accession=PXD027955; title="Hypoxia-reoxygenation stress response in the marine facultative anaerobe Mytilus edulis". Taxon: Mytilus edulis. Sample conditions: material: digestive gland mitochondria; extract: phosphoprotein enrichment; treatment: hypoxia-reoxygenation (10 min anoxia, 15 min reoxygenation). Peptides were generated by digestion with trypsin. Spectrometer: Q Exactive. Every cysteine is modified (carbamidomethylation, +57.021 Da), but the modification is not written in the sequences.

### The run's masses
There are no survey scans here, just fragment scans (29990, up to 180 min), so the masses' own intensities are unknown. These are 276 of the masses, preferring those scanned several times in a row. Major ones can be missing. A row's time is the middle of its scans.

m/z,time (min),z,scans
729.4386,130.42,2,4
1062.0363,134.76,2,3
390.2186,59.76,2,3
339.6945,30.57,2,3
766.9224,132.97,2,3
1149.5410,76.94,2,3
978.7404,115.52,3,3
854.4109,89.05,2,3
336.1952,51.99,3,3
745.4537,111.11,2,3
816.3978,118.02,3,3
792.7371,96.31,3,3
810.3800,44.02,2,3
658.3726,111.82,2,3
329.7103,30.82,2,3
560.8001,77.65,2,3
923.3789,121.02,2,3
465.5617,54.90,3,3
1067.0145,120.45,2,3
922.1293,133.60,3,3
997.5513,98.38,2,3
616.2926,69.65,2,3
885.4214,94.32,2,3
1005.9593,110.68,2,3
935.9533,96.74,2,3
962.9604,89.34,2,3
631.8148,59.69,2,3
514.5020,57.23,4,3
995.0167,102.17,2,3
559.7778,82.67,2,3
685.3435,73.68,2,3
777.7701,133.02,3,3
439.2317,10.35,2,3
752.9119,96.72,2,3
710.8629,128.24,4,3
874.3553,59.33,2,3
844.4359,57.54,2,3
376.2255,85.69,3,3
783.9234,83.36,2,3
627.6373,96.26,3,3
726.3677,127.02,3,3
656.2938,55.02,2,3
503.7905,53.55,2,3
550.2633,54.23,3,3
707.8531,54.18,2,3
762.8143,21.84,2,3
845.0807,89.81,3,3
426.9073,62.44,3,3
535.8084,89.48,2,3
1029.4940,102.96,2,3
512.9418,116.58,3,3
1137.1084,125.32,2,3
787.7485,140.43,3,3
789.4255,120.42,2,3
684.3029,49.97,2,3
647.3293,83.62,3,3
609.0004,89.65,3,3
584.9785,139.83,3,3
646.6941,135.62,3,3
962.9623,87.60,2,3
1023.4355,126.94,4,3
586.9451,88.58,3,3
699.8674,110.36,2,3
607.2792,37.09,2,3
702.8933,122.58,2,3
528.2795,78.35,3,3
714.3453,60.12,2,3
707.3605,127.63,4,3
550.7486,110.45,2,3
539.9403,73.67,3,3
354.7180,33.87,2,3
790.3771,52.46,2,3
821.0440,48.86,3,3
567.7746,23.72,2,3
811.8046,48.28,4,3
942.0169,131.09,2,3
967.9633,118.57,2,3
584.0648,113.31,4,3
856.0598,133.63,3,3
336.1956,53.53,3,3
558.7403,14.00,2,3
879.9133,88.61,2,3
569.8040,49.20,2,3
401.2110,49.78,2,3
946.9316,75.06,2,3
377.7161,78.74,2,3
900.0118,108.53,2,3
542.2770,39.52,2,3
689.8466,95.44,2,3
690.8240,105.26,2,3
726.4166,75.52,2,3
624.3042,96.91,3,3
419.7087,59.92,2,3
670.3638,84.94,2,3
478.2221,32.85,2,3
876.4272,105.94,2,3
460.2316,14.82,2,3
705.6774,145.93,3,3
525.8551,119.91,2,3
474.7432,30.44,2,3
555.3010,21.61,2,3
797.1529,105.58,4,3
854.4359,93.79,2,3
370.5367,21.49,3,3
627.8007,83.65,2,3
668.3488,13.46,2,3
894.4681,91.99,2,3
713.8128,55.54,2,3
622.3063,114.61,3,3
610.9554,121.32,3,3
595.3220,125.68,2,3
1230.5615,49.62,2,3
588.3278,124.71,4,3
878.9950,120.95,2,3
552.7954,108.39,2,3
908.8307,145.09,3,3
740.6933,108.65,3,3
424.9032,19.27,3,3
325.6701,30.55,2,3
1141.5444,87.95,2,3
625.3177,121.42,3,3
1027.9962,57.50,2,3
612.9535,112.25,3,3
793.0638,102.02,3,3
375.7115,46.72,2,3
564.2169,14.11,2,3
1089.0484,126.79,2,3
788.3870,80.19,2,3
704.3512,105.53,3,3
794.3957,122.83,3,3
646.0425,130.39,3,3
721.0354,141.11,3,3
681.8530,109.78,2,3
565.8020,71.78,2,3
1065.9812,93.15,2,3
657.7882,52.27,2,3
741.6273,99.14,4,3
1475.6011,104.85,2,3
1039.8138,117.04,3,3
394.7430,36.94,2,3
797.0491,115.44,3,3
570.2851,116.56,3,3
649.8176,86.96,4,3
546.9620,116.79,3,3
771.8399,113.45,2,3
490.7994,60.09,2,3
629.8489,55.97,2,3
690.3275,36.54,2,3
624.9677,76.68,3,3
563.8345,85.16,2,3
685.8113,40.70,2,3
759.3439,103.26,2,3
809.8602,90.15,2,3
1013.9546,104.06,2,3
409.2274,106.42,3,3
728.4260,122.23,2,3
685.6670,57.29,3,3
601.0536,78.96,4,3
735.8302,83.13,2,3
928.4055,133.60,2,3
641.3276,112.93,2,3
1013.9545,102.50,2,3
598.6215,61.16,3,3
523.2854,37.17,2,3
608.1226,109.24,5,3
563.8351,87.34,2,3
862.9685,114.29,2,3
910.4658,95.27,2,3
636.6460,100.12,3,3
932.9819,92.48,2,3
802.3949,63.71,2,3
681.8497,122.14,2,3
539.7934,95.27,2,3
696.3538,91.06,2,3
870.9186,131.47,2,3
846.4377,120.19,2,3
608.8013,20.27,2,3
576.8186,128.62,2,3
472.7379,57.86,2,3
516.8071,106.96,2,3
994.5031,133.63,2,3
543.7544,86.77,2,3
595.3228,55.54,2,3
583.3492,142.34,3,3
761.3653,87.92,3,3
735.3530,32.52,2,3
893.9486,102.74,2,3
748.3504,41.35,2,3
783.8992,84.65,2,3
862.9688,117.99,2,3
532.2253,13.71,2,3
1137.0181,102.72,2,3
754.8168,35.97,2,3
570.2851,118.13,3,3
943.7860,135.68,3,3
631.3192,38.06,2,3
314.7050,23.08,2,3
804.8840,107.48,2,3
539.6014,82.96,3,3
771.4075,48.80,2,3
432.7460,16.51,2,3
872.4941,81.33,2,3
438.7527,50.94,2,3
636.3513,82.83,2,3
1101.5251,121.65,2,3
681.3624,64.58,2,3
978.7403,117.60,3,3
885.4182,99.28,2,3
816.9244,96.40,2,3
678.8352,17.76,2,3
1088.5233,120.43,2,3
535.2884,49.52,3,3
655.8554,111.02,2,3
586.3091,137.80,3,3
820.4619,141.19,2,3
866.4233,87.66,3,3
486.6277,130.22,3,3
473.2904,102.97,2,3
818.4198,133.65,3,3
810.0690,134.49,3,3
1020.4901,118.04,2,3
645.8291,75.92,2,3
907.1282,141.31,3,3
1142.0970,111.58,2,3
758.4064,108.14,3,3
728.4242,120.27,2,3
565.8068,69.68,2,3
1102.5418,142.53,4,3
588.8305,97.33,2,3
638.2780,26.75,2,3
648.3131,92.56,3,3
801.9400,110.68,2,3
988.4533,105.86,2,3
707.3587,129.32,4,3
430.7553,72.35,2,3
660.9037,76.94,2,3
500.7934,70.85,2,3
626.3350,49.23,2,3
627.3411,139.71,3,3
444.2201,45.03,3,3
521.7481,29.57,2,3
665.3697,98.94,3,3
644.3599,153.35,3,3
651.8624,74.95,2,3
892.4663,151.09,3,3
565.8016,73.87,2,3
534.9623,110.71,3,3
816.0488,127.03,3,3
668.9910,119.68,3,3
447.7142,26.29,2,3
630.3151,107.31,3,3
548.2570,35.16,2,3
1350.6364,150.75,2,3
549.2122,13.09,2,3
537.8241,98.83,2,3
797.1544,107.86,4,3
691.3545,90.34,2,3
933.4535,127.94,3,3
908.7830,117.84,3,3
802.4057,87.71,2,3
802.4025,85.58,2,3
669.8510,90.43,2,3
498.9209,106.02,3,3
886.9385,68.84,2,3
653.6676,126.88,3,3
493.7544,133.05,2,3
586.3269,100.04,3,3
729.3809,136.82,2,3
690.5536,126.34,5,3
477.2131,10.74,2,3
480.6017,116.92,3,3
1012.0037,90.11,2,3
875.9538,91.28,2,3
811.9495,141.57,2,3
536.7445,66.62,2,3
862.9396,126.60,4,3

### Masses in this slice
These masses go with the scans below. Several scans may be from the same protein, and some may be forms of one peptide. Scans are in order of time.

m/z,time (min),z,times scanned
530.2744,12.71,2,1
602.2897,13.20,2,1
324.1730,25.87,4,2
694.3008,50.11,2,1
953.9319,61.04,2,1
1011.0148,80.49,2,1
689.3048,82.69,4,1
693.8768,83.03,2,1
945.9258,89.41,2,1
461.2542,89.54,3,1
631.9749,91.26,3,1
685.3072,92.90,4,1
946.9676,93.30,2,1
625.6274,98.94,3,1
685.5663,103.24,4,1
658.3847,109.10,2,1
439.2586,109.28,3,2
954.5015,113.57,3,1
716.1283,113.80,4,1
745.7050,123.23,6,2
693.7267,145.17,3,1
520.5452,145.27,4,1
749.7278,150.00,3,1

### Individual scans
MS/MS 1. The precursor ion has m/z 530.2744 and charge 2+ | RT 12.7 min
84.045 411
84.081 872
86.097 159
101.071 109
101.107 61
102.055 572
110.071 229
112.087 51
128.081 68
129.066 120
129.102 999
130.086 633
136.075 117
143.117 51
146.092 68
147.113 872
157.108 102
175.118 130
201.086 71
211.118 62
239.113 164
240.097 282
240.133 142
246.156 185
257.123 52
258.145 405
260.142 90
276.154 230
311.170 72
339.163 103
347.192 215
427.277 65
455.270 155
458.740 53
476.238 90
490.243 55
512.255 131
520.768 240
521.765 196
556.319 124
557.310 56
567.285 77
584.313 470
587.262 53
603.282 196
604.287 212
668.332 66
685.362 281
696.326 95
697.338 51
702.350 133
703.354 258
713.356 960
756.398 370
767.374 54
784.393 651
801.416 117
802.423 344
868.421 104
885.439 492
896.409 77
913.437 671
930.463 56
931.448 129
Identified fragments:
147.113 y(1)
276.154 y(2)
347.192 y(3)
476.238 y(4)
455.270 b(4)
584.313 b(5)
713.356 b(6)
784.393 b(7)
913.437 b(8)
129.102 y(1)-H2O
130.086 y(1)-NH3
258.145 y(2)-H2O
587.262 y(5)-H2O
885.439 y(8)-H2O
567.285 b(5)-NH3
696.326 b(6)-NH3
767.374 b(7)-NH3
896.409 b(8)-NH3
427.277 a(4)
556.319 a(5)
685.362 a(6)
756.398 a(7)
521.765 precursor-NH3^2+
201.086 int. EA
84.045 E-H2O immonium
84.081 K-NH3 immonium
86.097 L/I immonium
101.071 Q immonium
101.107 K immonium
102.055 E immonium
112.087 R-NH3 immonium
Matches:
1. RQGLEEAEK (99%)
Source protein: F-actin cross-linking protein (MEDL_7186, A0A8S3Q5J1)

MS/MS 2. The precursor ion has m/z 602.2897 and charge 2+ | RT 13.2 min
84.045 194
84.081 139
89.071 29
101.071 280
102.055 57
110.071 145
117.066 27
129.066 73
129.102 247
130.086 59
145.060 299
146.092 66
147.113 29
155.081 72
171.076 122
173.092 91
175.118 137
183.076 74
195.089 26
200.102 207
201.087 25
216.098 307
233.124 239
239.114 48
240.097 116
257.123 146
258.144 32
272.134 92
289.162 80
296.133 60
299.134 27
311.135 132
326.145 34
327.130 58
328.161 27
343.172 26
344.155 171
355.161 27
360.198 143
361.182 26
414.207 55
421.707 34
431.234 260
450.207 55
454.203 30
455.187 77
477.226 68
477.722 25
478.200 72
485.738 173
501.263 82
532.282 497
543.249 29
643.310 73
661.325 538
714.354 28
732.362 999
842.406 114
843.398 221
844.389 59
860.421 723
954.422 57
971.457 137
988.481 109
Identified fragments:
175.118 y(1)
289.162 y(2)
360.198 y(3)
431.234 y(4)
532.282 y(5)
661.325 y(6)
732.362 y(7)
860.421 y(8)
988.481 y(9)
145.060 b(2)
216.098 b(3)
344.155 b(4)
543.249 b(6)
272.134 y(2)-NH3
343.172 y(3)-NH3
414.207 y(4)-NH3
643.310 y(6)-H2O
714.354 y(7)-H2O
842.406 y(8)-H2O
843.398 y(8)-NH3
421.707 y(8)-H2O^2+
971.457 y(9)-NH3
485.738 y(9)-H2O^2+
326.145 b(4)-H2O
327.130 b(4)-NH3
454.203 b(5)-H2O
455.187 b(5)-NH3
117.066 a(2)
129.066 int. GA
155.081 int. TA-H2O
173.092 int. TA
183.076 int. AE-H2O
200.102 int. AQ
201.087 int. AE
257.123 int. QQ
328.161 int. AQQ
84.045 E-H2O immonium
101.071 Q immonium
102.055 E immonium
Matches:
1. SGAQQAETAANR (99%)
Source protein: F-actin cross-linking protein (MEDL_7186, A0A8S3Q5J1)

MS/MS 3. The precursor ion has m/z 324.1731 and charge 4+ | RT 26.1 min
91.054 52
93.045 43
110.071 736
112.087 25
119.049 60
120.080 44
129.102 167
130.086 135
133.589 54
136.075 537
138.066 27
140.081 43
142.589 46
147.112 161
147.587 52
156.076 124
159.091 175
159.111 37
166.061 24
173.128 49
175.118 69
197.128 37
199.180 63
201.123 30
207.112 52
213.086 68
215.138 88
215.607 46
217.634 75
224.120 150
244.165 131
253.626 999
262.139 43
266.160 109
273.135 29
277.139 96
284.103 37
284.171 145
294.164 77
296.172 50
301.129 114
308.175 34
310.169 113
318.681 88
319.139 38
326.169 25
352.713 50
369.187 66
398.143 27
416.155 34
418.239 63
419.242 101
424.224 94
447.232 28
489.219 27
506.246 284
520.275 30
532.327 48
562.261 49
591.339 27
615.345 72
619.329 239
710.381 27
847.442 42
Identified fragments:
147.112 y(1)
284.171 y(2)
142.589 y(2)^2+
447.232 y(3)
224.120 y(3)^2+
562.261 y(4)
294.164 b(2)
147.587 b(2)^2+
506.246 b(4)
253.626 b(4)^2+
619.329 b(5)
310.169 b(5)^2+
207.112 b(5)^3+
847.442 b(7)
424.224 b(7)^2+
129.102 y(1)-H2O
130.086 y(1)-NH3
266.160 y(2)-H2O
215.607 y(3)-NH3^2+
277.139 b(2)-NH3
489.219 b(4)-NH3
591.339 a(5)
213.086 int. PD
273.135 int. YH-CO
301.129 int. YH
326.169 int. PDL
369.187 int. RPD
416.155 int. DYH
110.071 H immonium
112.087 R-NH3 immonium
136.075 Y immonium
Matches:
1. HRPDLIDYHK (99%)
Source protein: F-actin cross-linking protein (MEDL_7186, A0A8S3Q5J1)

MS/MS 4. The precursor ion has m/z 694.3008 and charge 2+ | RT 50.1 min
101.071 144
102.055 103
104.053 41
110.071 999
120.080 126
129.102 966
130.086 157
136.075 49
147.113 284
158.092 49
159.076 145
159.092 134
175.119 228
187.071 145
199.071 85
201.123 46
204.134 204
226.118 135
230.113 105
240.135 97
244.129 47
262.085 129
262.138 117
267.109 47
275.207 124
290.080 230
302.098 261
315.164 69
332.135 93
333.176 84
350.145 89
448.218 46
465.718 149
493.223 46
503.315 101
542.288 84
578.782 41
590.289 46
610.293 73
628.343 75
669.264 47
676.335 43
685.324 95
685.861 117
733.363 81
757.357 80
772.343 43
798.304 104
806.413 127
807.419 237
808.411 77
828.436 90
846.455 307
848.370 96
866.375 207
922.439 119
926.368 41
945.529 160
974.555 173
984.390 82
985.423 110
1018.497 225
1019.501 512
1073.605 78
Identified fragments:
147.113 y(1)
204.134 y(2)
333.176 y(3)
590.289 y(5)
848.370 y(7)
985.423 y(8)
493.223 y(8)^2+
290.080 b(2)
669.264 b(5)
798.304 b(6)
984.390 b(7)
129.102 y(1)-H2O
130.086 y(1)-NH3
315.164 y(3)-H2O
262.085 a(2)
102.055 E immonium
110.071 H immonium
159.092 W immonium
Matches:
1. CEIHEEWAEGK (99%)
Source protein: F-actin cross-linking protein (MEDL_7186, A0A8S3Q5J1)

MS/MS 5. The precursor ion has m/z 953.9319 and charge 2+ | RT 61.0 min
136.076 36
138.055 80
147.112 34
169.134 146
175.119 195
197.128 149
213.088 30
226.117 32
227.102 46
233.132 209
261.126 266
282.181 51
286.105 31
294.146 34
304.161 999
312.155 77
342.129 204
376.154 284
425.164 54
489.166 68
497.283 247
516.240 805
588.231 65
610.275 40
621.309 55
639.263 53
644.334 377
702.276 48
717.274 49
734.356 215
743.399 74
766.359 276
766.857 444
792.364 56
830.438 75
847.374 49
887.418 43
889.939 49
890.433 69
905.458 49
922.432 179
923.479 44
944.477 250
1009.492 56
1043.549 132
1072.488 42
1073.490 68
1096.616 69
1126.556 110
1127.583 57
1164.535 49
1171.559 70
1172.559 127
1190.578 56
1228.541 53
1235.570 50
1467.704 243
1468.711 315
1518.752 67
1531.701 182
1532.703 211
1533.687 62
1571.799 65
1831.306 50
Identified fragments:
175.119 y(1)
304.161 y(2)
516.240 y(4)
644.334 y(5)
743.399 y(6)
830.438 y(7)
944.477 y(8)
1043.549 y(9)
1190.578 y(10)
1531.701 y(13)
766.359 y(13)^2+
261.126 b(2)
376.154 b(3)
717.274 b(6)
1467.704 y(13)-CH4SO
734.356 y(13)-CH4SO^2+
197.128 b(2)-CH4SO
312.155 b(3)-CH4SO
233.132 a(2)
213.088 int. DP
227.102 int. PE
342.129 int. DPE
489.166 int. PEDM[+15.9949]
588.231 int. PEDM[+15.9949]V
702.276 int. PEDM[+15.9949]VN
766.857 y(13)^2+ isotope
1468.711 y(13)-CH4SO isotope
1532.703 y(13) isotope
Matches:
1. M[+15.9949]LDPEDM[+15.9949]VNSVKPDER (99%)
Source protein: F-actin cross-linking protein (MEDL_7186, A0A8S3Q5J1)

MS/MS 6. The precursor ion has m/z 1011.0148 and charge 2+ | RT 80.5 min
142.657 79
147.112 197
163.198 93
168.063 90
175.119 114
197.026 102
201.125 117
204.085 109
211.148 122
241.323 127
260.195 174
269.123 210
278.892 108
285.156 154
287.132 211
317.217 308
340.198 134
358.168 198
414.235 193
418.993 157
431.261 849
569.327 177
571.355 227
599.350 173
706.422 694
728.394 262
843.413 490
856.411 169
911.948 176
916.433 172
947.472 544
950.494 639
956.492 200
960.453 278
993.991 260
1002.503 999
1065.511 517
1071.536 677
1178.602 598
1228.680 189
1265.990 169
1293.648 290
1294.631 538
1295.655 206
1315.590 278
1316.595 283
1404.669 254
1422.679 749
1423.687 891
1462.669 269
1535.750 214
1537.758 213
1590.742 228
Identified fragments:
147.112 y(1)
260.195 y(2)
317.217 y(3)
431.261 y(4)
706.422 y(6)
950.494 y(8)
1065.511 y(9)
1178.602 y(10)
1293.648 y(11)
1422.679 y(12)
1535.750 y(13)
599.350 b(6)
728.394 b(7)
843.413 b(8)
956.492 b(9)
1071.536 b(10)
1315.590 b(12)
1462.669 b(13)
1590.742 b(14)
414.235 y(4)-NH3
1404.669 y(12)-H2O
340.198 b(4)-H2O
571.355 a(6)
1002.503 precursor-NH3^2+
269.123 int. GTQ-H2O
285.156 int. NGL
287.132 int. GTQ
358.168 int. AGTQ
1316.595 b(12) isotope
1423.687 y(12) isotope
Matches:
1. KAGTQIEDIDEDFKNGLK (99%)
Source protein: F-actin cross-linking protein (MEDL_7186, A0A8S3Q5J1)

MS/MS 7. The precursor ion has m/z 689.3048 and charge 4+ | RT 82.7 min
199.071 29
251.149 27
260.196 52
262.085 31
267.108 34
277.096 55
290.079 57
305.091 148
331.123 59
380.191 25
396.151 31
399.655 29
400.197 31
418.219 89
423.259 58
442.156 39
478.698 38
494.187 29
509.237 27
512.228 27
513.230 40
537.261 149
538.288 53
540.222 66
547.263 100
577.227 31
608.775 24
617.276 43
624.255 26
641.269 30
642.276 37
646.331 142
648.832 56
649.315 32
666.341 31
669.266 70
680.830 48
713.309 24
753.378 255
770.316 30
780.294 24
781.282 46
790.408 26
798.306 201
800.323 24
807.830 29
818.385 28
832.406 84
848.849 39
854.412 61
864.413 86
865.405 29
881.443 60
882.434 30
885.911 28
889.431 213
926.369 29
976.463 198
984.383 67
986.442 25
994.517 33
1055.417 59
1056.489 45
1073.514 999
Relative to scan 4, this peptide measures about 1366.60 Da heavier. Shared peaks include scan 4's b(2), b(5), b(6) and b(7).
Identified fragments:
260.196 y(2)
423.259 y(3)
538.288 y(4)
666.341 y(5)
753.378 y(6)
881.443 y(7)
994.517 y(8)
885.911 y(15)^2+
865.405 y(21)^3+
290.079 b(2)
540.222 b(4)
669.266 b(5)
798.306 b(6)
399.655 b(6)^2+
984.383 b(7)
1055.417 b(8)
649.315 y(5)-NH3
864.413 y(7)-NH3
780.294 b(6)-H2O
262.085 a(2)
512.228 a(4)
641.269 a(5)
770.316 a(6)
331.123 int. SQD
380.191 int. EIH
396.151 int. HEE
494.187 int. SQDY
509.237 int. EIHE
Matches:
1. CEIHEEWAEGKEDM[+15.9949]LQSQDYLK (99%)
Source protein: F-actin cross-linking protein (MEDL_7186, A0A8S3Q5J1)

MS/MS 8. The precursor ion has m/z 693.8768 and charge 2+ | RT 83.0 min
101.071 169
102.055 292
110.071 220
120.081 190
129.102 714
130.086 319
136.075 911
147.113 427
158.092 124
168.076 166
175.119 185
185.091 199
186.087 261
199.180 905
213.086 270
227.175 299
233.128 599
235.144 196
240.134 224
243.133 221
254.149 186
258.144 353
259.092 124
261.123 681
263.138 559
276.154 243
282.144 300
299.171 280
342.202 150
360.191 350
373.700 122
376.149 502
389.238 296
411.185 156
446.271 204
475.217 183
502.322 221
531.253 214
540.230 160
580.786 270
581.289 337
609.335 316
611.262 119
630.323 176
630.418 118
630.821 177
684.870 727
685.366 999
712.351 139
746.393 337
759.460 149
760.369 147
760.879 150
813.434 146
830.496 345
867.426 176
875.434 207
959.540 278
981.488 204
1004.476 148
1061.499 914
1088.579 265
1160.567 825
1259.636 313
Identified fragments:
147.113 y(1)
276.154 y(2)
389.238 y(3)
502.322 y(4)
630.418 y(5)
759.460 y(6)
830.496 y(7)
959.540 y(8)
1088.579 y(9)
186.087 b(2)
299.171 b(3)
129.102 y(1)-H2O
130.086 y(1)-NH3
258.144 y(2)-H2O
168.076 b(2)-H2O
282.144 b(3)-NH3
411.185 b(4)-NH3
540.230 b(5)-NH3
611.262 b(6)-NH3
867.426 b(8)-H2O
981.488 b(9)-NH3
101.071 a(1)
158.092 a(2)
684.870 precursor-H2O^2+
685.366 precursor-NH3^2+
102.055 E immonium
Matches:
1. QGLEEAEKILEK (99%)
Source protein: F-actin cross-linking protein (MEDL_7186, A0A8S3Q5J1)

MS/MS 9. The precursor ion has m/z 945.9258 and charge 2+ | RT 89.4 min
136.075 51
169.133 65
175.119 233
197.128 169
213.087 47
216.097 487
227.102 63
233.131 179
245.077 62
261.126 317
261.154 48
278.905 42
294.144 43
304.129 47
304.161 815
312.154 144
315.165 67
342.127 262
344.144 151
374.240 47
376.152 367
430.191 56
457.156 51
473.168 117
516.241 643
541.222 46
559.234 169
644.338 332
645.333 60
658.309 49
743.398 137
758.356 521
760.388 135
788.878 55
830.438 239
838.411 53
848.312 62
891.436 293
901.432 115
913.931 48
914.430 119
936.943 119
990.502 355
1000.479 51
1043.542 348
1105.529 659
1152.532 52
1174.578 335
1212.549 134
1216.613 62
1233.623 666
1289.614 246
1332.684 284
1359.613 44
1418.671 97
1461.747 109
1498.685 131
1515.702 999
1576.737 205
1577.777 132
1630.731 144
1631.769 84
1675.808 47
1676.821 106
Compared with scan 5, this peptide measures about 16.01 Da lighter. Recurring here: that scan's b(3), y(1), y(2), y(4), y(5), y(6), y(7) and y(9). Shifted by that mass, divided by the ion's charge: that scan's y(10) to 1174.578, y(13) to 1515.702, y(13)^2+ to 758.356.
Identified fragments:
175.119 y(1)
304.161 y(2)
516.241 y(4)
644.338 y(5)
743.398 y(6)
830.438 y(7)
1043.542 y(9)
1174.578 y(10)
1289.614 y(11)
1418.671 y(12)
1515.702 y(13)
758.356 y(13)^2+
1630.731 y(14)
261.126 b(2)
376.152 b(3)
848.312 b(7)
1498.685 y(13)-NH3
197.128 b(2)-CH4SO
312.154 b(3)-CH4SO
233.131 a(2)
913.931 precursor-CH4SO^2+
213.087 int. DP
227.102 int. PE
245.077 int. ED
342.127 int. DPE
457.156 int. DPED
473.168 int. PEDM
Matches:
1. M[+15.9949]LDPEDMVNSVKPDER (90%)
Source protein: F-actin cross-linking protein (MEDL_7186, A0A8S3Q5J1)

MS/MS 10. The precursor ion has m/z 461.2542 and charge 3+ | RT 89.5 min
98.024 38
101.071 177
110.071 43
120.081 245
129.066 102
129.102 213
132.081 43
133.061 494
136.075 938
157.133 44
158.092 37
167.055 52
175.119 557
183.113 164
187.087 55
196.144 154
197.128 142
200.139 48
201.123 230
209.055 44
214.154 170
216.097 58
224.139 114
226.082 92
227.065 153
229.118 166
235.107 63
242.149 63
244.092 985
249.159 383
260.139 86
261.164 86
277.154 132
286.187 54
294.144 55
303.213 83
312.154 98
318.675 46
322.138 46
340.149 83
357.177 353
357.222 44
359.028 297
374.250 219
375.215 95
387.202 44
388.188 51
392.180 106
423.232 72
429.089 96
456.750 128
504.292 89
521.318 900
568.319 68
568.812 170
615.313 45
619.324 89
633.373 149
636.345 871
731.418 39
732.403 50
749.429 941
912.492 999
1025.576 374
Identified fragments:
175.119 y(1)
303.213 y(2)
374.250 y(3)
521.318 y(4)
261.164 y(4)^2+
636.345 y(5)
318.675 y(5)^2+
749.429 y(6)
375.215 y(6)^2+
912.492 y(7)
456.750 y(7)^2+
1025.576 y(8)
229.118 b(2)
357.177 b(3)
158.092 y(1)-NH3
286.187 y(2)-NH3
357.222 y(3)-NH3
504.292 y(4)-NH3
619.324 y(5)-NH3
731.418 y(6)-H2O
732.403 y(6)-NH3
568.319 y(9)-H2O^2+
568.812 y(9)-NH3^2+
340.149 b(3)-NH3
615.313 b(5)-H2O
201.123 a(2)
200.139 int. AK
214.154 int. QL-CO
216.097 int. DQ-CO
242.149 int. QL
244.092 int. DQ
249.159 int. LY-CO
277.154 int. LY
392.180 int. YLD
101.071 Q immonium
120.081 F immonium
136.075 Y immonium
Matches:
1. IDQLYLDFAKR (99%)
Source protein: F-actin cross-linking protein (MEDL_7186, A0A8S3Q5J1)

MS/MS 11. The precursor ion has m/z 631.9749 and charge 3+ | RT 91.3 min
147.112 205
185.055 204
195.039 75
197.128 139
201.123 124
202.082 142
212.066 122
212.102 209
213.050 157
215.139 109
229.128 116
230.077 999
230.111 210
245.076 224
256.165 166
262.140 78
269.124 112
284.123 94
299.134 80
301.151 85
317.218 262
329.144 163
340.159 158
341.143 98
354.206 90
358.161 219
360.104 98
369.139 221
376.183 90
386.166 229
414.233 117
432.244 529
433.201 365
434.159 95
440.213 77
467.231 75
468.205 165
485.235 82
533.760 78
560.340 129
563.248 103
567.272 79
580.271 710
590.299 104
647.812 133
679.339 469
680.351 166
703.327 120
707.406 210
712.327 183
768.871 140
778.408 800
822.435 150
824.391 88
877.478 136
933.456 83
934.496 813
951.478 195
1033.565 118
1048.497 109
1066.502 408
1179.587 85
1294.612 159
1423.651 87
Identified fragments:
147.112 y(1)
317.218 y(3)
432.244 y(4)
560.340 y(5)
707.406 y(6)
354.206 y(6)^2+
822.435 y(7)
951.478 y(8)
1066.502 y(9)
533.760 y(9)^2+
1179.587 y(10)
590.299 y(10)^2+
1294.612 y(11)
647.812 y(11)^2+
1423.651 y(12)
712.327 y(12)^2+
768.871 y(13)^2+
230.111 b(3)
414.233 y(4)-H2O
933.456 y(8)-H2O
467.231 y(8)-H2O^2+
1048.497 y(9)-H2O
703.327 y(12)-H2O^2+
824.391 y(14)-NH3^2+
212.102 b(3)-H2O
340.159 b(4)-H2O
341.143 b(4)-NH3
301.151 int. KN[+0.9840]G
358.161 int. IED
360.104 int. DED
Matches:
1. AGTQIEDIDEDFKN[+0.9840]GLK (99%)
Source protein: F-actin cross-linking protein (MEDL_7186, A0A8S3Q5J1)

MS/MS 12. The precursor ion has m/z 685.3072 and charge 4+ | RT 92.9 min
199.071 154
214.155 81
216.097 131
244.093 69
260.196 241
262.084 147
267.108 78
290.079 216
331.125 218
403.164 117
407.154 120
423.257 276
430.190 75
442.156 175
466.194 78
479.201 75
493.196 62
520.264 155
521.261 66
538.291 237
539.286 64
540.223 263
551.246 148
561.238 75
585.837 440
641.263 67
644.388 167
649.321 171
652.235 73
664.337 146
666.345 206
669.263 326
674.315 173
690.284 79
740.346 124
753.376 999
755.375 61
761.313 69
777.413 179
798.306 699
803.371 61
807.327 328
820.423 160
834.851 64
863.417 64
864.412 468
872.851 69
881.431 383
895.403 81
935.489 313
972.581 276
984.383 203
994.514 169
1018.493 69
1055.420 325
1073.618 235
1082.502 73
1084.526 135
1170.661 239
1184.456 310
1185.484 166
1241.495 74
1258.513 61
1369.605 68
Against scan 7, the neutral mass is about 15.99 Da lighter. The peaks in common include that scan's b(8), y(2), y(3), y(4), y(5), y(6), y(7) and y(8).
Identified fragments:
260.196 y(2)
423.257 y(3)
538.291 y(4)
666.345 y(5)
753.376 y(6)
881.431 y(7)
994.514 y(8)
290.079 b(2)
403.164 b(3)
540.223 b(4)
669.263 b(5)
798.306 b(6)
984.383 b(7)
1055.420 b(8)
1184.456 b(9)
1241.495 b(10)
807.327 b(13)^2+
872.851 b(14)^2+
521.261 y(4)-NH3
649.321 y(5)-NH3
863.417 y(7)-H2O
864.412 y(7)-NH3
740.346 y(12)-H2O^2+
262.084 a(2)
1369.605 precursor^2+
216.097 int. QS
244.093 int. QD
267.108 int. HE
331.125 int. SQD
407.154 int. QDY
430.190 int. GKED
Matches:
1. CEIHEEWAEGKEDMLQSQDYLK (99%)
Source protein: F-actin cross-linking protein (MEDL_7186, A0A8S3Q5J1)

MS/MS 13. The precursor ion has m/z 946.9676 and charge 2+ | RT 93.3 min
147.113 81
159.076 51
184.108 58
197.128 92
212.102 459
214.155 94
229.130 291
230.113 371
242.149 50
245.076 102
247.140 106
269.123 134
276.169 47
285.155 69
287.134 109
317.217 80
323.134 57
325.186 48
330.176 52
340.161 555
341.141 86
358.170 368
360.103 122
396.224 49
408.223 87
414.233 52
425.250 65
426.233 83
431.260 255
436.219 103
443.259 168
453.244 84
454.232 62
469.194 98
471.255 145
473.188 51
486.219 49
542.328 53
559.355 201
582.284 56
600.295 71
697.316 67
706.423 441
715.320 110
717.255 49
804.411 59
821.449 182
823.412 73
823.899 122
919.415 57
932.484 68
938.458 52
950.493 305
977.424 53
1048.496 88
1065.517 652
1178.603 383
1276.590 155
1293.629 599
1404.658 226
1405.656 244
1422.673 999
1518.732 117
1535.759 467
Against scan 11, this peptide measures about 0.98 Da lighter. The peaks in common include that scan's b(3), y(1) and y(3). Shifted by that mass: that scan's y(4) to 431.260, y(5) to 559.355, y(6) to 706.423, y(7) to 821.449, y(8) to 950.493.
Identified fragments:
147.113 y(1)
317.217 y(3)
431.260 y(4)
559.355 y(5)
706.423 y(6)
821.449 y(7)
950.493 y(8)
1065.517 y(9)
1178.603 y(10)
1293.629 y(11)
1422.673 y(12)
1535.759 y(13)
230.113 b(3)
358.170 b(4)
471.255 b(5)
600.295 b(6)
715.320 b(7)
414.233 y(4)-NH3
542.328 y(5)-NH3
932.484 y(8)-H2O
1048.496 y(9)-NH3
1404.658 y(12)-H2O
1405.656 y(12)-NH3
1518.732 y(13)-NH3
823.412 y(14)-H2O^2+
823.899 y(14)-NH3^2+
212.102 b(3)-H2O
340.161 b(4)-H2O
341.141 b(4)-NH3
453.244 b(5)-H2O
454.232 b(5)-NH3
582.284 b(6)-H2O
697.316 b(7)-H2O
330.176 a(4)
443.259 a(5)
938.458 precursor-NH3^2+
159.076 int. GT
214.155 int. QI-CO
242.149 int. QI
245.076 int. ED
269.123 int. GTQ-H2O
276.169 int. FK
285.155 int. NGL
287.134 int. GTQ
360.103 int. DED
473.188 int. EDID
486.219 int. QIED
Matches:
1. AGTQIEDIDEDFKNGLK (99%)
Source protein: F-actin cross-linking protein (MEDL_7186, A0A8S3Q5J1)

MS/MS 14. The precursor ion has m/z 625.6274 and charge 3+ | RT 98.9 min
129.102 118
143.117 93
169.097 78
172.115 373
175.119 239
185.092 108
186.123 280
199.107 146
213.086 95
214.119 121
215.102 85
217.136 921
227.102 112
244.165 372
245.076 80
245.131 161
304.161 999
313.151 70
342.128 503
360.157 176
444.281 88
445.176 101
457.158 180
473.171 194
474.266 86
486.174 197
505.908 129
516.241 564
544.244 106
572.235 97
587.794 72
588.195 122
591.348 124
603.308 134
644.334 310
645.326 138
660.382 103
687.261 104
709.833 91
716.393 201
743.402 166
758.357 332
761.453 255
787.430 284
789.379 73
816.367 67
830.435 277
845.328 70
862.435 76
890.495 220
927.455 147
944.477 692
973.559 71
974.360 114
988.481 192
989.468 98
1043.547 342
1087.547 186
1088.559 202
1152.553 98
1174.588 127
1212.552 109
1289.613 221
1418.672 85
Against scan 9, this peptide measures about 15.98 Da lighter. Recurring here: scan 9's y(4), y(5), y(6), y(7), y(9), y(10), y(11) and y(13)^2+.
Identified fragments:
175.119 y(1)
304.161 y(2)
516.241 y(4)
644.334 y(5)
743.402 y(6)
830.435 y(7)
944.477 y(8)
1043.547 y(9)
1174.588 y(10)
587.794 y(10)^2+
1289.613 y(11)
709.833 y(12)^2+
758.357 y(13)^2+
505.908 y(13)^3+
245.131 b(2)
360.157 b(3)
927.455 y(8)-NH3
217.136 a(2)
185.092 int. DP-CO
186.123 int. VN-CO
199.107 int. PE-CO
213.086 int. DP
214.119 int. VN
227.102 int. PE
245.076 int. ED
342.128 int. DPE
457.158 int. DPED
473.171 int. PEDM
572.235 int. PEDMV
Matches:
1. MLDPEDMVNSVKPDER (99%)
Source protein: F-actin cross-linking protein (MEDL_7186, A0A8S3Q5J1)

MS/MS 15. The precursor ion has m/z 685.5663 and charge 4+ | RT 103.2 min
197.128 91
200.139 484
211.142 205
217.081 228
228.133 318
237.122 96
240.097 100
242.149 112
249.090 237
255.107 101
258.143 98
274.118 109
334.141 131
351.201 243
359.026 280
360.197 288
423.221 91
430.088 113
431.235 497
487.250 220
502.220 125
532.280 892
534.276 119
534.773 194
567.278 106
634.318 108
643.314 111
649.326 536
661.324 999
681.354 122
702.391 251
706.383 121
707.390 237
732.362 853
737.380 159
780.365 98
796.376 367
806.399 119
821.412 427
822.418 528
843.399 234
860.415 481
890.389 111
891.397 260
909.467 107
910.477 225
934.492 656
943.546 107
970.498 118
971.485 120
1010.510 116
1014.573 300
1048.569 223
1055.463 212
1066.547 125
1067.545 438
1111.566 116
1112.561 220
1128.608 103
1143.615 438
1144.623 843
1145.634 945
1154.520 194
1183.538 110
Against scan 2, the neutral mass is about 1535.67 Da heavier. Shared peaks include scan 2's y(3), y(4), y(5), y(6), y(7) and y(8).
Identified fragments:
360.197 y(3)
431.235 y(4)
532.280 y(5)
661.324 y(6)
732.362 y(7)
860.415 y(8)
334.141 b(3)
643.314 y(6)-H2O
843.399 y(8)-NH3
258.143 int. VSA
Matches:
1. SVM[+15.9949]TYVSAYYHAFSGAQQAETAANR (90%)
Source protein: F-actin cross-linking protein (MEDL_7186, A0A8S3Q5J1)

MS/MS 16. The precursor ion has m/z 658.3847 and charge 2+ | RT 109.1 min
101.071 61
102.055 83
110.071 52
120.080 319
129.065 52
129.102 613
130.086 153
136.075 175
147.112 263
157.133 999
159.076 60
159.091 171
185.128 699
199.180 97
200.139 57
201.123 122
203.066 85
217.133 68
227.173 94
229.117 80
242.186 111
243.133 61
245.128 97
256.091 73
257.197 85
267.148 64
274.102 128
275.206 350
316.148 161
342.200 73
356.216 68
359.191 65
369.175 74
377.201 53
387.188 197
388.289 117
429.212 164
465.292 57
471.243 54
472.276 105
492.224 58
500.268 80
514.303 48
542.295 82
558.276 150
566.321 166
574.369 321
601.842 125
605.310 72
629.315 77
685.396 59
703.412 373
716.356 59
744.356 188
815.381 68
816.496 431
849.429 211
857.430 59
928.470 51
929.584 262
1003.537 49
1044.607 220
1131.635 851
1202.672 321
Identified fragments:
147.112 y(1)
275.206 y(2)
388.289 y(3)
574.369 y(4)
703.412 y(5)
816.496 y(6)
929.584 y(7)
465.292 y(7)^2+
1044.607 y(8)
1131.635 y(9)
566.321 y(9)^2+
1202.672 y(10)
601.842 y(10)^2+
185.128 b(2)
387.188 b(4)
500.268 b(5)
928.470 b(8)
129.102 y(1)-H2O
130.086 y(1)-NH3
257.197 y(2)-H2O
685.396 y(5)-H2O
369.175 b(4)-H2O
157.133 a(2)
359.191 a(4)
472.276 a(5)
159.076 int. AS
199.180 int. LL-CO
201.123 int. DL-CO
203.066 int. SD
227.173 int. LL
229.117 int. DL
242.186 int. IK
243.133 int. LE
256.091 int. ASD-H2O
274.102 int. ASD
316.148 int. SDL
342.200 int. DLL
356.216 int. LLE
429.212 int. LEW
471.243 int. DLLE
542.295 int. LLEW
102.055 E immonium
159.091 W immonium
Matches:
1. LASDLLEWIKK (99%)
Source protein: F-actin cross-linking protein (MEDL_7186, A0A8S3Q5J1)

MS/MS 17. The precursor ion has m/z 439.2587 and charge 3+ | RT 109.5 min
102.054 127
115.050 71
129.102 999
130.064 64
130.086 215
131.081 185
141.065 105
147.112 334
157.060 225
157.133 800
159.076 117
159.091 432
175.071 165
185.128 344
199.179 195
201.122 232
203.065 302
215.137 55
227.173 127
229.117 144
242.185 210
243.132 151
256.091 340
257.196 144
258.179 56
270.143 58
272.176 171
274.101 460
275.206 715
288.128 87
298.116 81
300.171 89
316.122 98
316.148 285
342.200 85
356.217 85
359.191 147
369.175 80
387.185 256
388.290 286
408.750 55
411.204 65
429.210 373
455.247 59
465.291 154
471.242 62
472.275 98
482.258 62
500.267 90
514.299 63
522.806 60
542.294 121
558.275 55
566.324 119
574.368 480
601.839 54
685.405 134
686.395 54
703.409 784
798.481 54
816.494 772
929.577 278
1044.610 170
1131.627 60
The same neutral mass as scan 16, at another charge and at about the same time. Recurring here: that scan's y(5), y(6), y(7), y(7)^2+, y(8), y(9), y(9)^2+ and y(10)^2+.
Identified fragments:
147.112 y(1)
275.206 y(2)
388.290 y(3)
574.368 y(4)
703.409 y(5)
816.494 y(6)
408.750 y(6)^2+
929.577 y(7)
465.291 y(7)^2+
1044.610 y(8)
522.806 y(8)^2+
1131.627 y(9)
566.324 y(9)^2+
601.839 y(10)^2+
185.128 b(2)
387.185 b(4)
500.267 b(5)
129.102 y(1)-H2O
130.086 y(1)-NH3
257.196 y(2)-H2O
258.179 y(2)-NH3
685.405 y(5)-H2O
798.481 y(6)-H2O
369.175 b(4)-H2O
482.258 b(5)-H2O
157.133 a(2)
359.191 a(4)
472.275 a(5)
131.081 int. AS-CO
141.065 int. AS-H2O
159.076 int. AS
175.071 int. SD-CO
199.179 int. LL-CO
201.122 int. DL-CO
203.065 int. SD
215.137 int. LE-CO
227.173 int. LL
229.117 int. DL
242.185 int. IK
243.132 int. LE
256.091 int. ASD-H2O
272.176 int. WI-CO
274.101 int. ASD
300.171 int. WI
316.148 int. SDL
342.200 int. DLL
356.217 int. LLE
411.204 int. LEW-H2O
429.210 int. LEW
471.242 int. DLLE
542.294 int. LLEW
102.054 E immonium
159.091 W immonium
Matches:
1. LASDLLEWIKK (99%)
Source protein: F-actin cross-linking protein (MEDL_7186, A0A8S3Q5J1)

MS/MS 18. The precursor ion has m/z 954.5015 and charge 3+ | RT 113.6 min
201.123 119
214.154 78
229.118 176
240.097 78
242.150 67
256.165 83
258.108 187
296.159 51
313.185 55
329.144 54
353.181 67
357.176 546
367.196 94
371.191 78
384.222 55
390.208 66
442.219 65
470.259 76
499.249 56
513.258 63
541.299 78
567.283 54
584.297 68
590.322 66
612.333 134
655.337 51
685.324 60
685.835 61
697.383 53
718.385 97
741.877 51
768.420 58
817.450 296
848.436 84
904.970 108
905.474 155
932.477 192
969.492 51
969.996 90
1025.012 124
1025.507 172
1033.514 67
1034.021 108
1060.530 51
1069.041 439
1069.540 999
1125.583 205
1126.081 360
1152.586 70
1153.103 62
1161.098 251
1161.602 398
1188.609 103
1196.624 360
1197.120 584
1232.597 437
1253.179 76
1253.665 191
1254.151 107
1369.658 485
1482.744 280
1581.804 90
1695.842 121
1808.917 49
Identified fragments:
390.208 y(3)
590.322 y(5)
718.385 y(6)
817.450 y(7)
932.477 y(8)
1069.540 y(9)
1232.597 y(10)
1369.658 y(11)
685.324 y(11)^2+
1482.744 y(12)
741.877 y(12)^2+
1581.804 y(13)
1695.842 y(14)
848.436 y(14)^2+
1808.917 y(15)
904.970 y(15)^2+
969.492 y(16)^2+
1033.514 y(17)^2+
1069.041 y(18)^2+
1125.583 y(19)^2+
1161.098 y(20)^2+
1196.624 y(21)^2+
229.118 b(2)
357.176 b(3)
470.259 b(4)
541.299 b(5)
612.333 b(6)
1025.012 y(17)-NH3^2+
1060.530 y(18)-NH3^2+
1152.586 y(20)-NH3^2+
201.123 a(2)
214.154 int. QI-CO
240.097 int. EQ-H2O
242.150 int. QI
256.165 int. IAA
258.108 int. EQ
313.185 int. QIA
329.144 int. AQE
353.181 int. EQI-H2O
371.191 int. EQI
384.222 int. QIAA
905.474 y(15)^2+ isotope
969.996 y(16)^2+ isotope
1025.507 y(17)-NH3^2+ isotope
1034.021 y(17)^2+ isotope
1126.081 y(19)^2+ isotope
1161.602 y(20)^2+ isotope
1197.120 y(21)^2+ isotope
Matches:
1. VEQIAAIAQELNVLHYHDVQTVNTR (99%)
Source protein: F-actin cross-linking protein (MEDL_7186, A0A8S3Q5J1)

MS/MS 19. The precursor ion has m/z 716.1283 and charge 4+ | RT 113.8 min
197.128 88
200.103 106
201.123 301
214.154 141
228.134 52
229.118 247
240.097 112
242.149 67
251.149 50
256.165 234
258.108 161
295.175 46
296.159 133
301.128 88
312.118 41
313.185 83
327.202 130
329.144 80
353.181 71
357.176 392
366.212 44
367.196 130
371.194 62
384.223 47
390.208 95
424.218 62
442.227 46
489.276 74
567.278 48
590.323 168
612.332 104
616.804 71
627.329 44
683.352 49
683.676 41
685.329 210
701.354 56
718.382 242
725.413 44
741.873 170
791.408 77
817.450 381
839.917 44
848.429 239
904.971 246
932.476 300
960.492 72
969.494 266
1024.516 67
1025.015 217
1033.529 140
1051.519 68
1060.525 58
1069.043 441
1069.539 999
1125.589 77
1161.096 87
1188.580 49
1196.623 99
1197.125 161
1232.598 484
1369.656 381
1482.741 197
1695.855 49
Same neutral mass as scan 18, in a different charge state and at about the same time. The peaks in common include that scan's y(14)^2+, y(15)^2+, y(16)^2+, y(17)^2+, y(18)^2+, y(19)^2+, y(20)^2+ and y(21)^2+.
Identified fragments:
390.208 y(3)
489.276 y(4)
590.323 y(5)
718.382 y(6)
817.450 y(7)
932.476 y(8)
1069.539 y(9)
1232.598 y(10)
616.804 y(10)^2+
1369.656 y(11)
685.329 y(11)^2+
1482.741 y(12)
741.873 y(12)^2+
791.408 y(13)^2+
1695.855 y(14)
848.429 y(14)^2+
904.971 y(15)^2+
969.494 y(16)^2+
1033.529 y(17)^2+
1069.043 y(18)^2+
1125.589 y(19)^2+
1161.096 y(20)^2+
1196.623 y(21)^2+
229.118 b(2)
357.176 b(3)
612.332 b(6)
725.413 b(7)
701.354 y(6)-NH3
1051.519 y(9)-H2O
839.917 y(14)-NH3^2+
960.492 y(16)-H2O^2+
1024.516 y(17)-H2O^2+
1025.015 y(17)-NH3^2+
1060.525 y(18)-NH3^2+
201.123 a(2)
200.103 int. AQ
214.154 int. QI-CO
228.134 int. LN
240.097 int. EQ-H2O
242.149 int. QI
251.149 int. LH
256.165 int. IAA
258.108 int. EQ
301.128 int. HY
313.185 int. QIA
327.202 int. LNV
329.144 int. AQE
353.181 int. EQI-H2O
371.194 int. EQI
384.223 int. QIAA
442.227 int. EQIA
1197.125 y(21)^2+ isotope
Matches:
1. VEQIAAIAQELNVLHYHDVQTVNTR (99%)
Source protein: F-actin cross-linking protein (MEDL_7186, A0A8S3Q5J1)

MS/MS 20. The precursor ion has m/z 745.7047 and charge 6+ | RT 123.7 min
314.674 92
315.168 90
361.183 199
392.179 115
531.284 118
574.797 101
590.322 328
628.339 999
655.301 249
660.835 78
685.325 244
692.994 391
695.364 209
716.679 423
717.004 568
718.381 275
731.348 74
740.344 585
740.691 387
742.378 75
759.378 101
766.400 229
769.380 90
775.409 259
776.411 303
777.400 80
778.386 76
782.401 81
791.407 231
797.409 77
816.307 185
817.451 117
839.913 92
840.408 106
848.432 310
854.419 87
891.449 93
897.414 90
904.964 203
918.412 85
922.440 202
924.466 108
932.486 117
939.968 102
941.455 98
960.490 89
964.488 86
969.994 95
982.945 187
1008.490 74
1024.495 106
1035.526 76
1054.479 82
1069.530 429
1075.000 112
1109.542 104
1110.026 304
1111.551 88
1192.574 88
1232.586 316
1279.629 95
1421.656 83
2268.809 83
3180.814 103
Identified fragments:
590.322 y(5)
718.381 y(6)
817.451 y(7)
932.486 y(8)
1069.530 y(9)
1232.586 y(10)
685.325 y(11)^2+
791.407 y(13)^2+
848.432 y(14)^2+
904.964 y(15)^2+
816.307 b(7)
918.412 b(16)^2+
982.945 b(17)^2+
1075.000 b(19)^2+
717.004 b(19)^3+
740.691 b(20)^3+
778.386 b(21)^3+
782.401 y(13)-H2O^2+
839.913 y(14)-NH3^2+
960.490 y(16)-H2O^2+
315.168 int. TVN
840.408 y(14)-NH3^2+ isotope
Matches:
1. HEAFESDLAAHQDRVEQ[+0.9840]IAAIAQELNVLHYHDVQTVNTR (25%)
Source protein: F-actin cross-linking protein (MEDL_7186, A0A8S3Q5J1), if the peptide is right

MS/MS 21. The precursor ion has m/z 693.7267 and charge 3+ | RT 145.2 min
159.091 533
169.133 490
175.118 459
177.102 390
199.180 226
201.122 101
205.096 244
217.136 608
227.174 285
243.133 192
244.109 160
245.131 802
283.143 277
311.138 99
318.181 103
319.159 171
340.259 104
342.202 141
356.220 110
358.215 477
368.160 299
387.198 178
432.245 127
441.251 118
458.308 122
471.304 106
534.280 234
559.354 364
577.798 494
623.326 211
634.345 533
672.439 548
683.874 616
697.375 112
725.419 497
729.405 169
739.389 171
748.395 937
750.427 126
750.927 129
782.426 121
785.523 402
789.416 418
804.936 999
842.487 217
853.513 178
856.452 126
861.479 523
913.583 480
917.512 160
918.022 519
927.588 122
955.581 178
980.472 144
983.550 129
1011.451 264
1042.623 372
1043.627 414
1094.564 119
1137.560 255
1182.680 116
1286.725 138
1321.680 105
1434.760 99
Identified fragments:
175.118 y(1)
387.198 y(3)
441.251 y(7)^2+
534.280 y(9)^2+
577.798 y(10)^2+
634.345 y(11)^2+
683.874 y(12)^2+
748.395 y(13)^2+
804.936 y(14)^2+
861.479 y(15)^2+
918.022 y(16)^2+
983.550 y(17)^2+
245.131 b(2)
358.215 b(3)
471.304 b(4)
623.326 y(5)-NH3
432.245 y(7)-H2O^2+
1137.560 y(10)-NH3
739.389 y(13)-H2O^2+
217.136 a(2)
199.180 int. LL-CO
201.122 int. IS
227.174 int. LL
243.133 int. LE
340.259 int. LLL
342.202 int. LEV
356.220 int. LLE
Matches:
1. LMLLLEVISGEQLPRPDR (99%)
Source protein: F-actin cross-linking protein (MEDL_7186, A0A8S3Q5J1)

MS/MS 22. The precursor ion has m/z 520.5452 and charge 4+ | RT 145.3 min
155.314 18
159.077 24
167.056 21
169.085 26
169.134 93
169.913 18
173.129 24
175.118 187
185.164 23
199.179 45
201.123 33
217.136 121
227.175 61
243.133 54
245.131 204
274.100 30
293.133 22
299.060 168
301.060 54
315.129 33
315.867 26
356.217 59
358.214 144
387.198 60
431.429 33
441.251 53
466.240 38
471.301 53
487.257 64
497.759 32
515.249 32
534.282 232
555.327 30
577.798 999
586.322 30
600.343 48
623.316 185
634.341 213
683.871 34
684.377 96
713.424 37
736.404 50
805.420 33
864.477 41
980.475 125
The same neutral mass as scan 21, in a different charge state and at about the same time. Shared peaks include scan 21's b(4), y(1), y(3), y(7)^2+, y(9)^2+, y(10)^2+, y(11)^2+ and y(12)^2+.
Identified fragments:
175.118 y(1)
387.198 y(3)
441.251 y(7)^2+
534.282 y(9)^2+
577.798 y(10)^2+
634.341 y(11)^2+
683.871 y(12)^2+
245.131 b(2)
358.214 b(3)
471.301 b(4)
713.424 b(6)
736.404 y(6)-NH3
217.136 a(2)
173.129 int. IS-CO
199.179 int. LL-CO
201.123 int. IS
227.175 int. LL
243.133 int. LE
274.100 int. SGE
315.129 int. GEQ
356.217 int. LLE
466.240 int. PRPD
Matches:
1. LMLLLEVISGEQLPRPDR (99%)
Source protein: F-actin cross-linking protein (MEDL_7186, A0A8S3Q5J1)

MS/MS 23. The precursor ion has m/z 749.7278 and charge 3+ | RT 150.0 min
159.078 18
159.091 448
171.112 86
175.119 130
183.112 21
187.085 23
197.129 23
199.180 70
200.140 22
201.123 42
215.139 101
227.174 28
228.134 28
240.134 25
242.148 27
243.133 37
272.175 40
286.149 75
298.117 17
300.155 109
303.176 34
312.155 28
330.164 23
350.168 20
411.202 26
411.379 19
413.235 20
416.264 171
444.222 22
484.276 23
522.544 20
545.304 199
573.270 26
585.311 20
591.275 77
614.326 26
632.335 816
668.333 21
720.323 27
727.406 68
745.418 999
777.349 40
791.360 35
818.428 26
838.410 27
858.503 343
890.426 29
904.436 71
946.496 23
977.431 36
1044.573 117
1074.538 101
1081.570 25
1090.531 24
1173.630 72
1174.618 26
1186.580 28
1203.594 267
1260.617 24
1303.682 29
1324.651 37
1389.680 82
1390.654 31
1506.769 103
Identified fragments:
175.119 y(1)
303.176 y(2)
416.264 y(3)
545.304 y(4)
632.335 y(5)
745.418 y(6)
858.503 y(7)
1044.573 y(8)
1173.630 y(9)
1506.769 y(12)
171.112 b(2)
300.155 b(3)
413.235 b(4)
484.276 b(5)
1074.538 b(10)
1203.594 b(11)
1389.680 b(12)
286.149 y(2)-NH3
614.326 y(5)-H2O
727.406 y(6)-H2O
1186.580 b(11)-NH3
183.112 int. LS-H2O
199.180 int. LL-CO
201.123 int. LS
215.139 int. LE-CO
227.174 int. LL
242.148 int. LQ
243.133 int. LE
312.155 int. LSE-H2O
330.164 int. LSE
159.091 W immonium
Matches:
1. GLELAEKGFEEWLLSELQR (99%)
Source protein: F-actin cross-linking protein (MEDL_7186, A0A8S3Q5J1)

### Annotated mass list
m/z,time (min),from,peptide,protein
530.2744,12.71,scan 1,RQGLEEAEK,F-actin cross-linking protein (A0A8S3Q5J1)
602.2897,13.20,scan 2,SGAQQAETAANR,F-actin cross-linking protein (A0A8S3Q5J1)
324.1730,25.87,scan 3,HRPDLIDYHK,F-actin cross-linking protein (A0A8S3Q5J1)
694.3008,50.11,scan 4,CEIHEEWAEGK,F-actin cross-linking protein (A0A8S3Q5J1)
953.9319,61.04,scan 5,M[+15.9949]LDPEDM[+15.9949]VNSVKPDER,F-actin cross-linking protein (A0A8S3Q5J1)
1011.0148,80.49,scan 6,KAGTQIEDIDEDFKNGLK,F-actin cross-linking protein (A0A8S3Q5J1)
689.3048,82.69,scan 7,CEIHEEWAEGKEDM[+15.9949]LQSQDYLK,F-actin cross-linking protein (A0A8S3Q5J1)
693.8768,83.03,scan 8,QGLEEAEKILEK,F-actin cross-linking protein (A0A8S3Q5J1)
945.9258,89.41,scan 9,M[+15.9949]LDPEDMVNSVKPDER,F-actin cross-linking protein (A0A8S3Q5J1)
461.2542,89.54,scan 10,IDQLYLDFAKR,F-actin cross-linking protein (A0A8S3Q5J1)
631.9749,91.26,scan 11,AGTQIEDIDEDFKN[+0.9840]GLK,F-actin cross-linking protein (A0A8S3Q5J1)
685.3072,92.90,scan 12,CEIHEEWAEGKEDMLQSQDYLK,F-actin cross-linking protein (A0A8S3Q5J1)
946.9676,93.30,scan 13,AGTQIEDIDEDFKNGLK,F-actin cross-linking protein (A0A8S3Q5J1)
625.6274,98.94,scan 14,MLDPEDMVNSVKPDER,F-actin cross-linking protein (A0A8S3Q5J1)
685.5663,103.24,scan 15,SVM[+15.9949]TYVSAYYHAFSGAQQAETAANR,F-actin cross-linking protein (A0A8S3Q5J1)
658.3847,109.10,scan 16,LASDLLEWIKK,F-actin cross-linking protein (A0A8S3Q5J1)
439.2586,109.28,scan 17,LASDLLEWIKK,F-actin cross-linking protein (A0A8S3Q5J1)
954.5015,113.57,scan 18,VEQIAAIAQELNVLHYHDVQTVNTR,F-actin cross-linking protein (A0A8S3Q5J1)
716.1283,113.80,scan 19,VEQIAAIAQELNVLHYHDVQTVNTR,F-actin cross-linking protein (A0A8S3Q5J1)
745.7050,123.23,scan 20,HEAFESDLAAHQDRVEQ[+0.9840]IAAIAQELNVLHYHDVQTVNTR (only a guess),"F-actin cross-linking protein (A0A8S3Q5J1), if the peptide is right"
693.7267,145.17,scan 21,LMLLLEVISGEQLPRPDR,F-actin cross-linking protein (A0A8S3Q5J1)
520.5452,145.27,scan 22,LMLLLEVISGEQLPRPDR,F-actin cross-linking protein (A0A8S3Q5J1)
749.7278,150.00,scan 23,GLELAEKGFEEWLLSELQR,F-actin cross-linking protein (A0A8S3Q5J1)

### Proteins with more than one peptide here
- Scans 1, 2, 3, 4, 5, 6, 7, 8, 9, 10, 11, 12, 13, 14, 15, 16, 17, 18, 19, 21, 22 and 23: 15 peptides of F-actin cross-linking protein (MEDL_7186, A0A8S3Q5J1). These scans cover residues 44-79, 183-192, 218-258, 279-289, 367-385, 400-421, 448-472 and 491-514 of its 888 residues. Scan 20 may belong here too.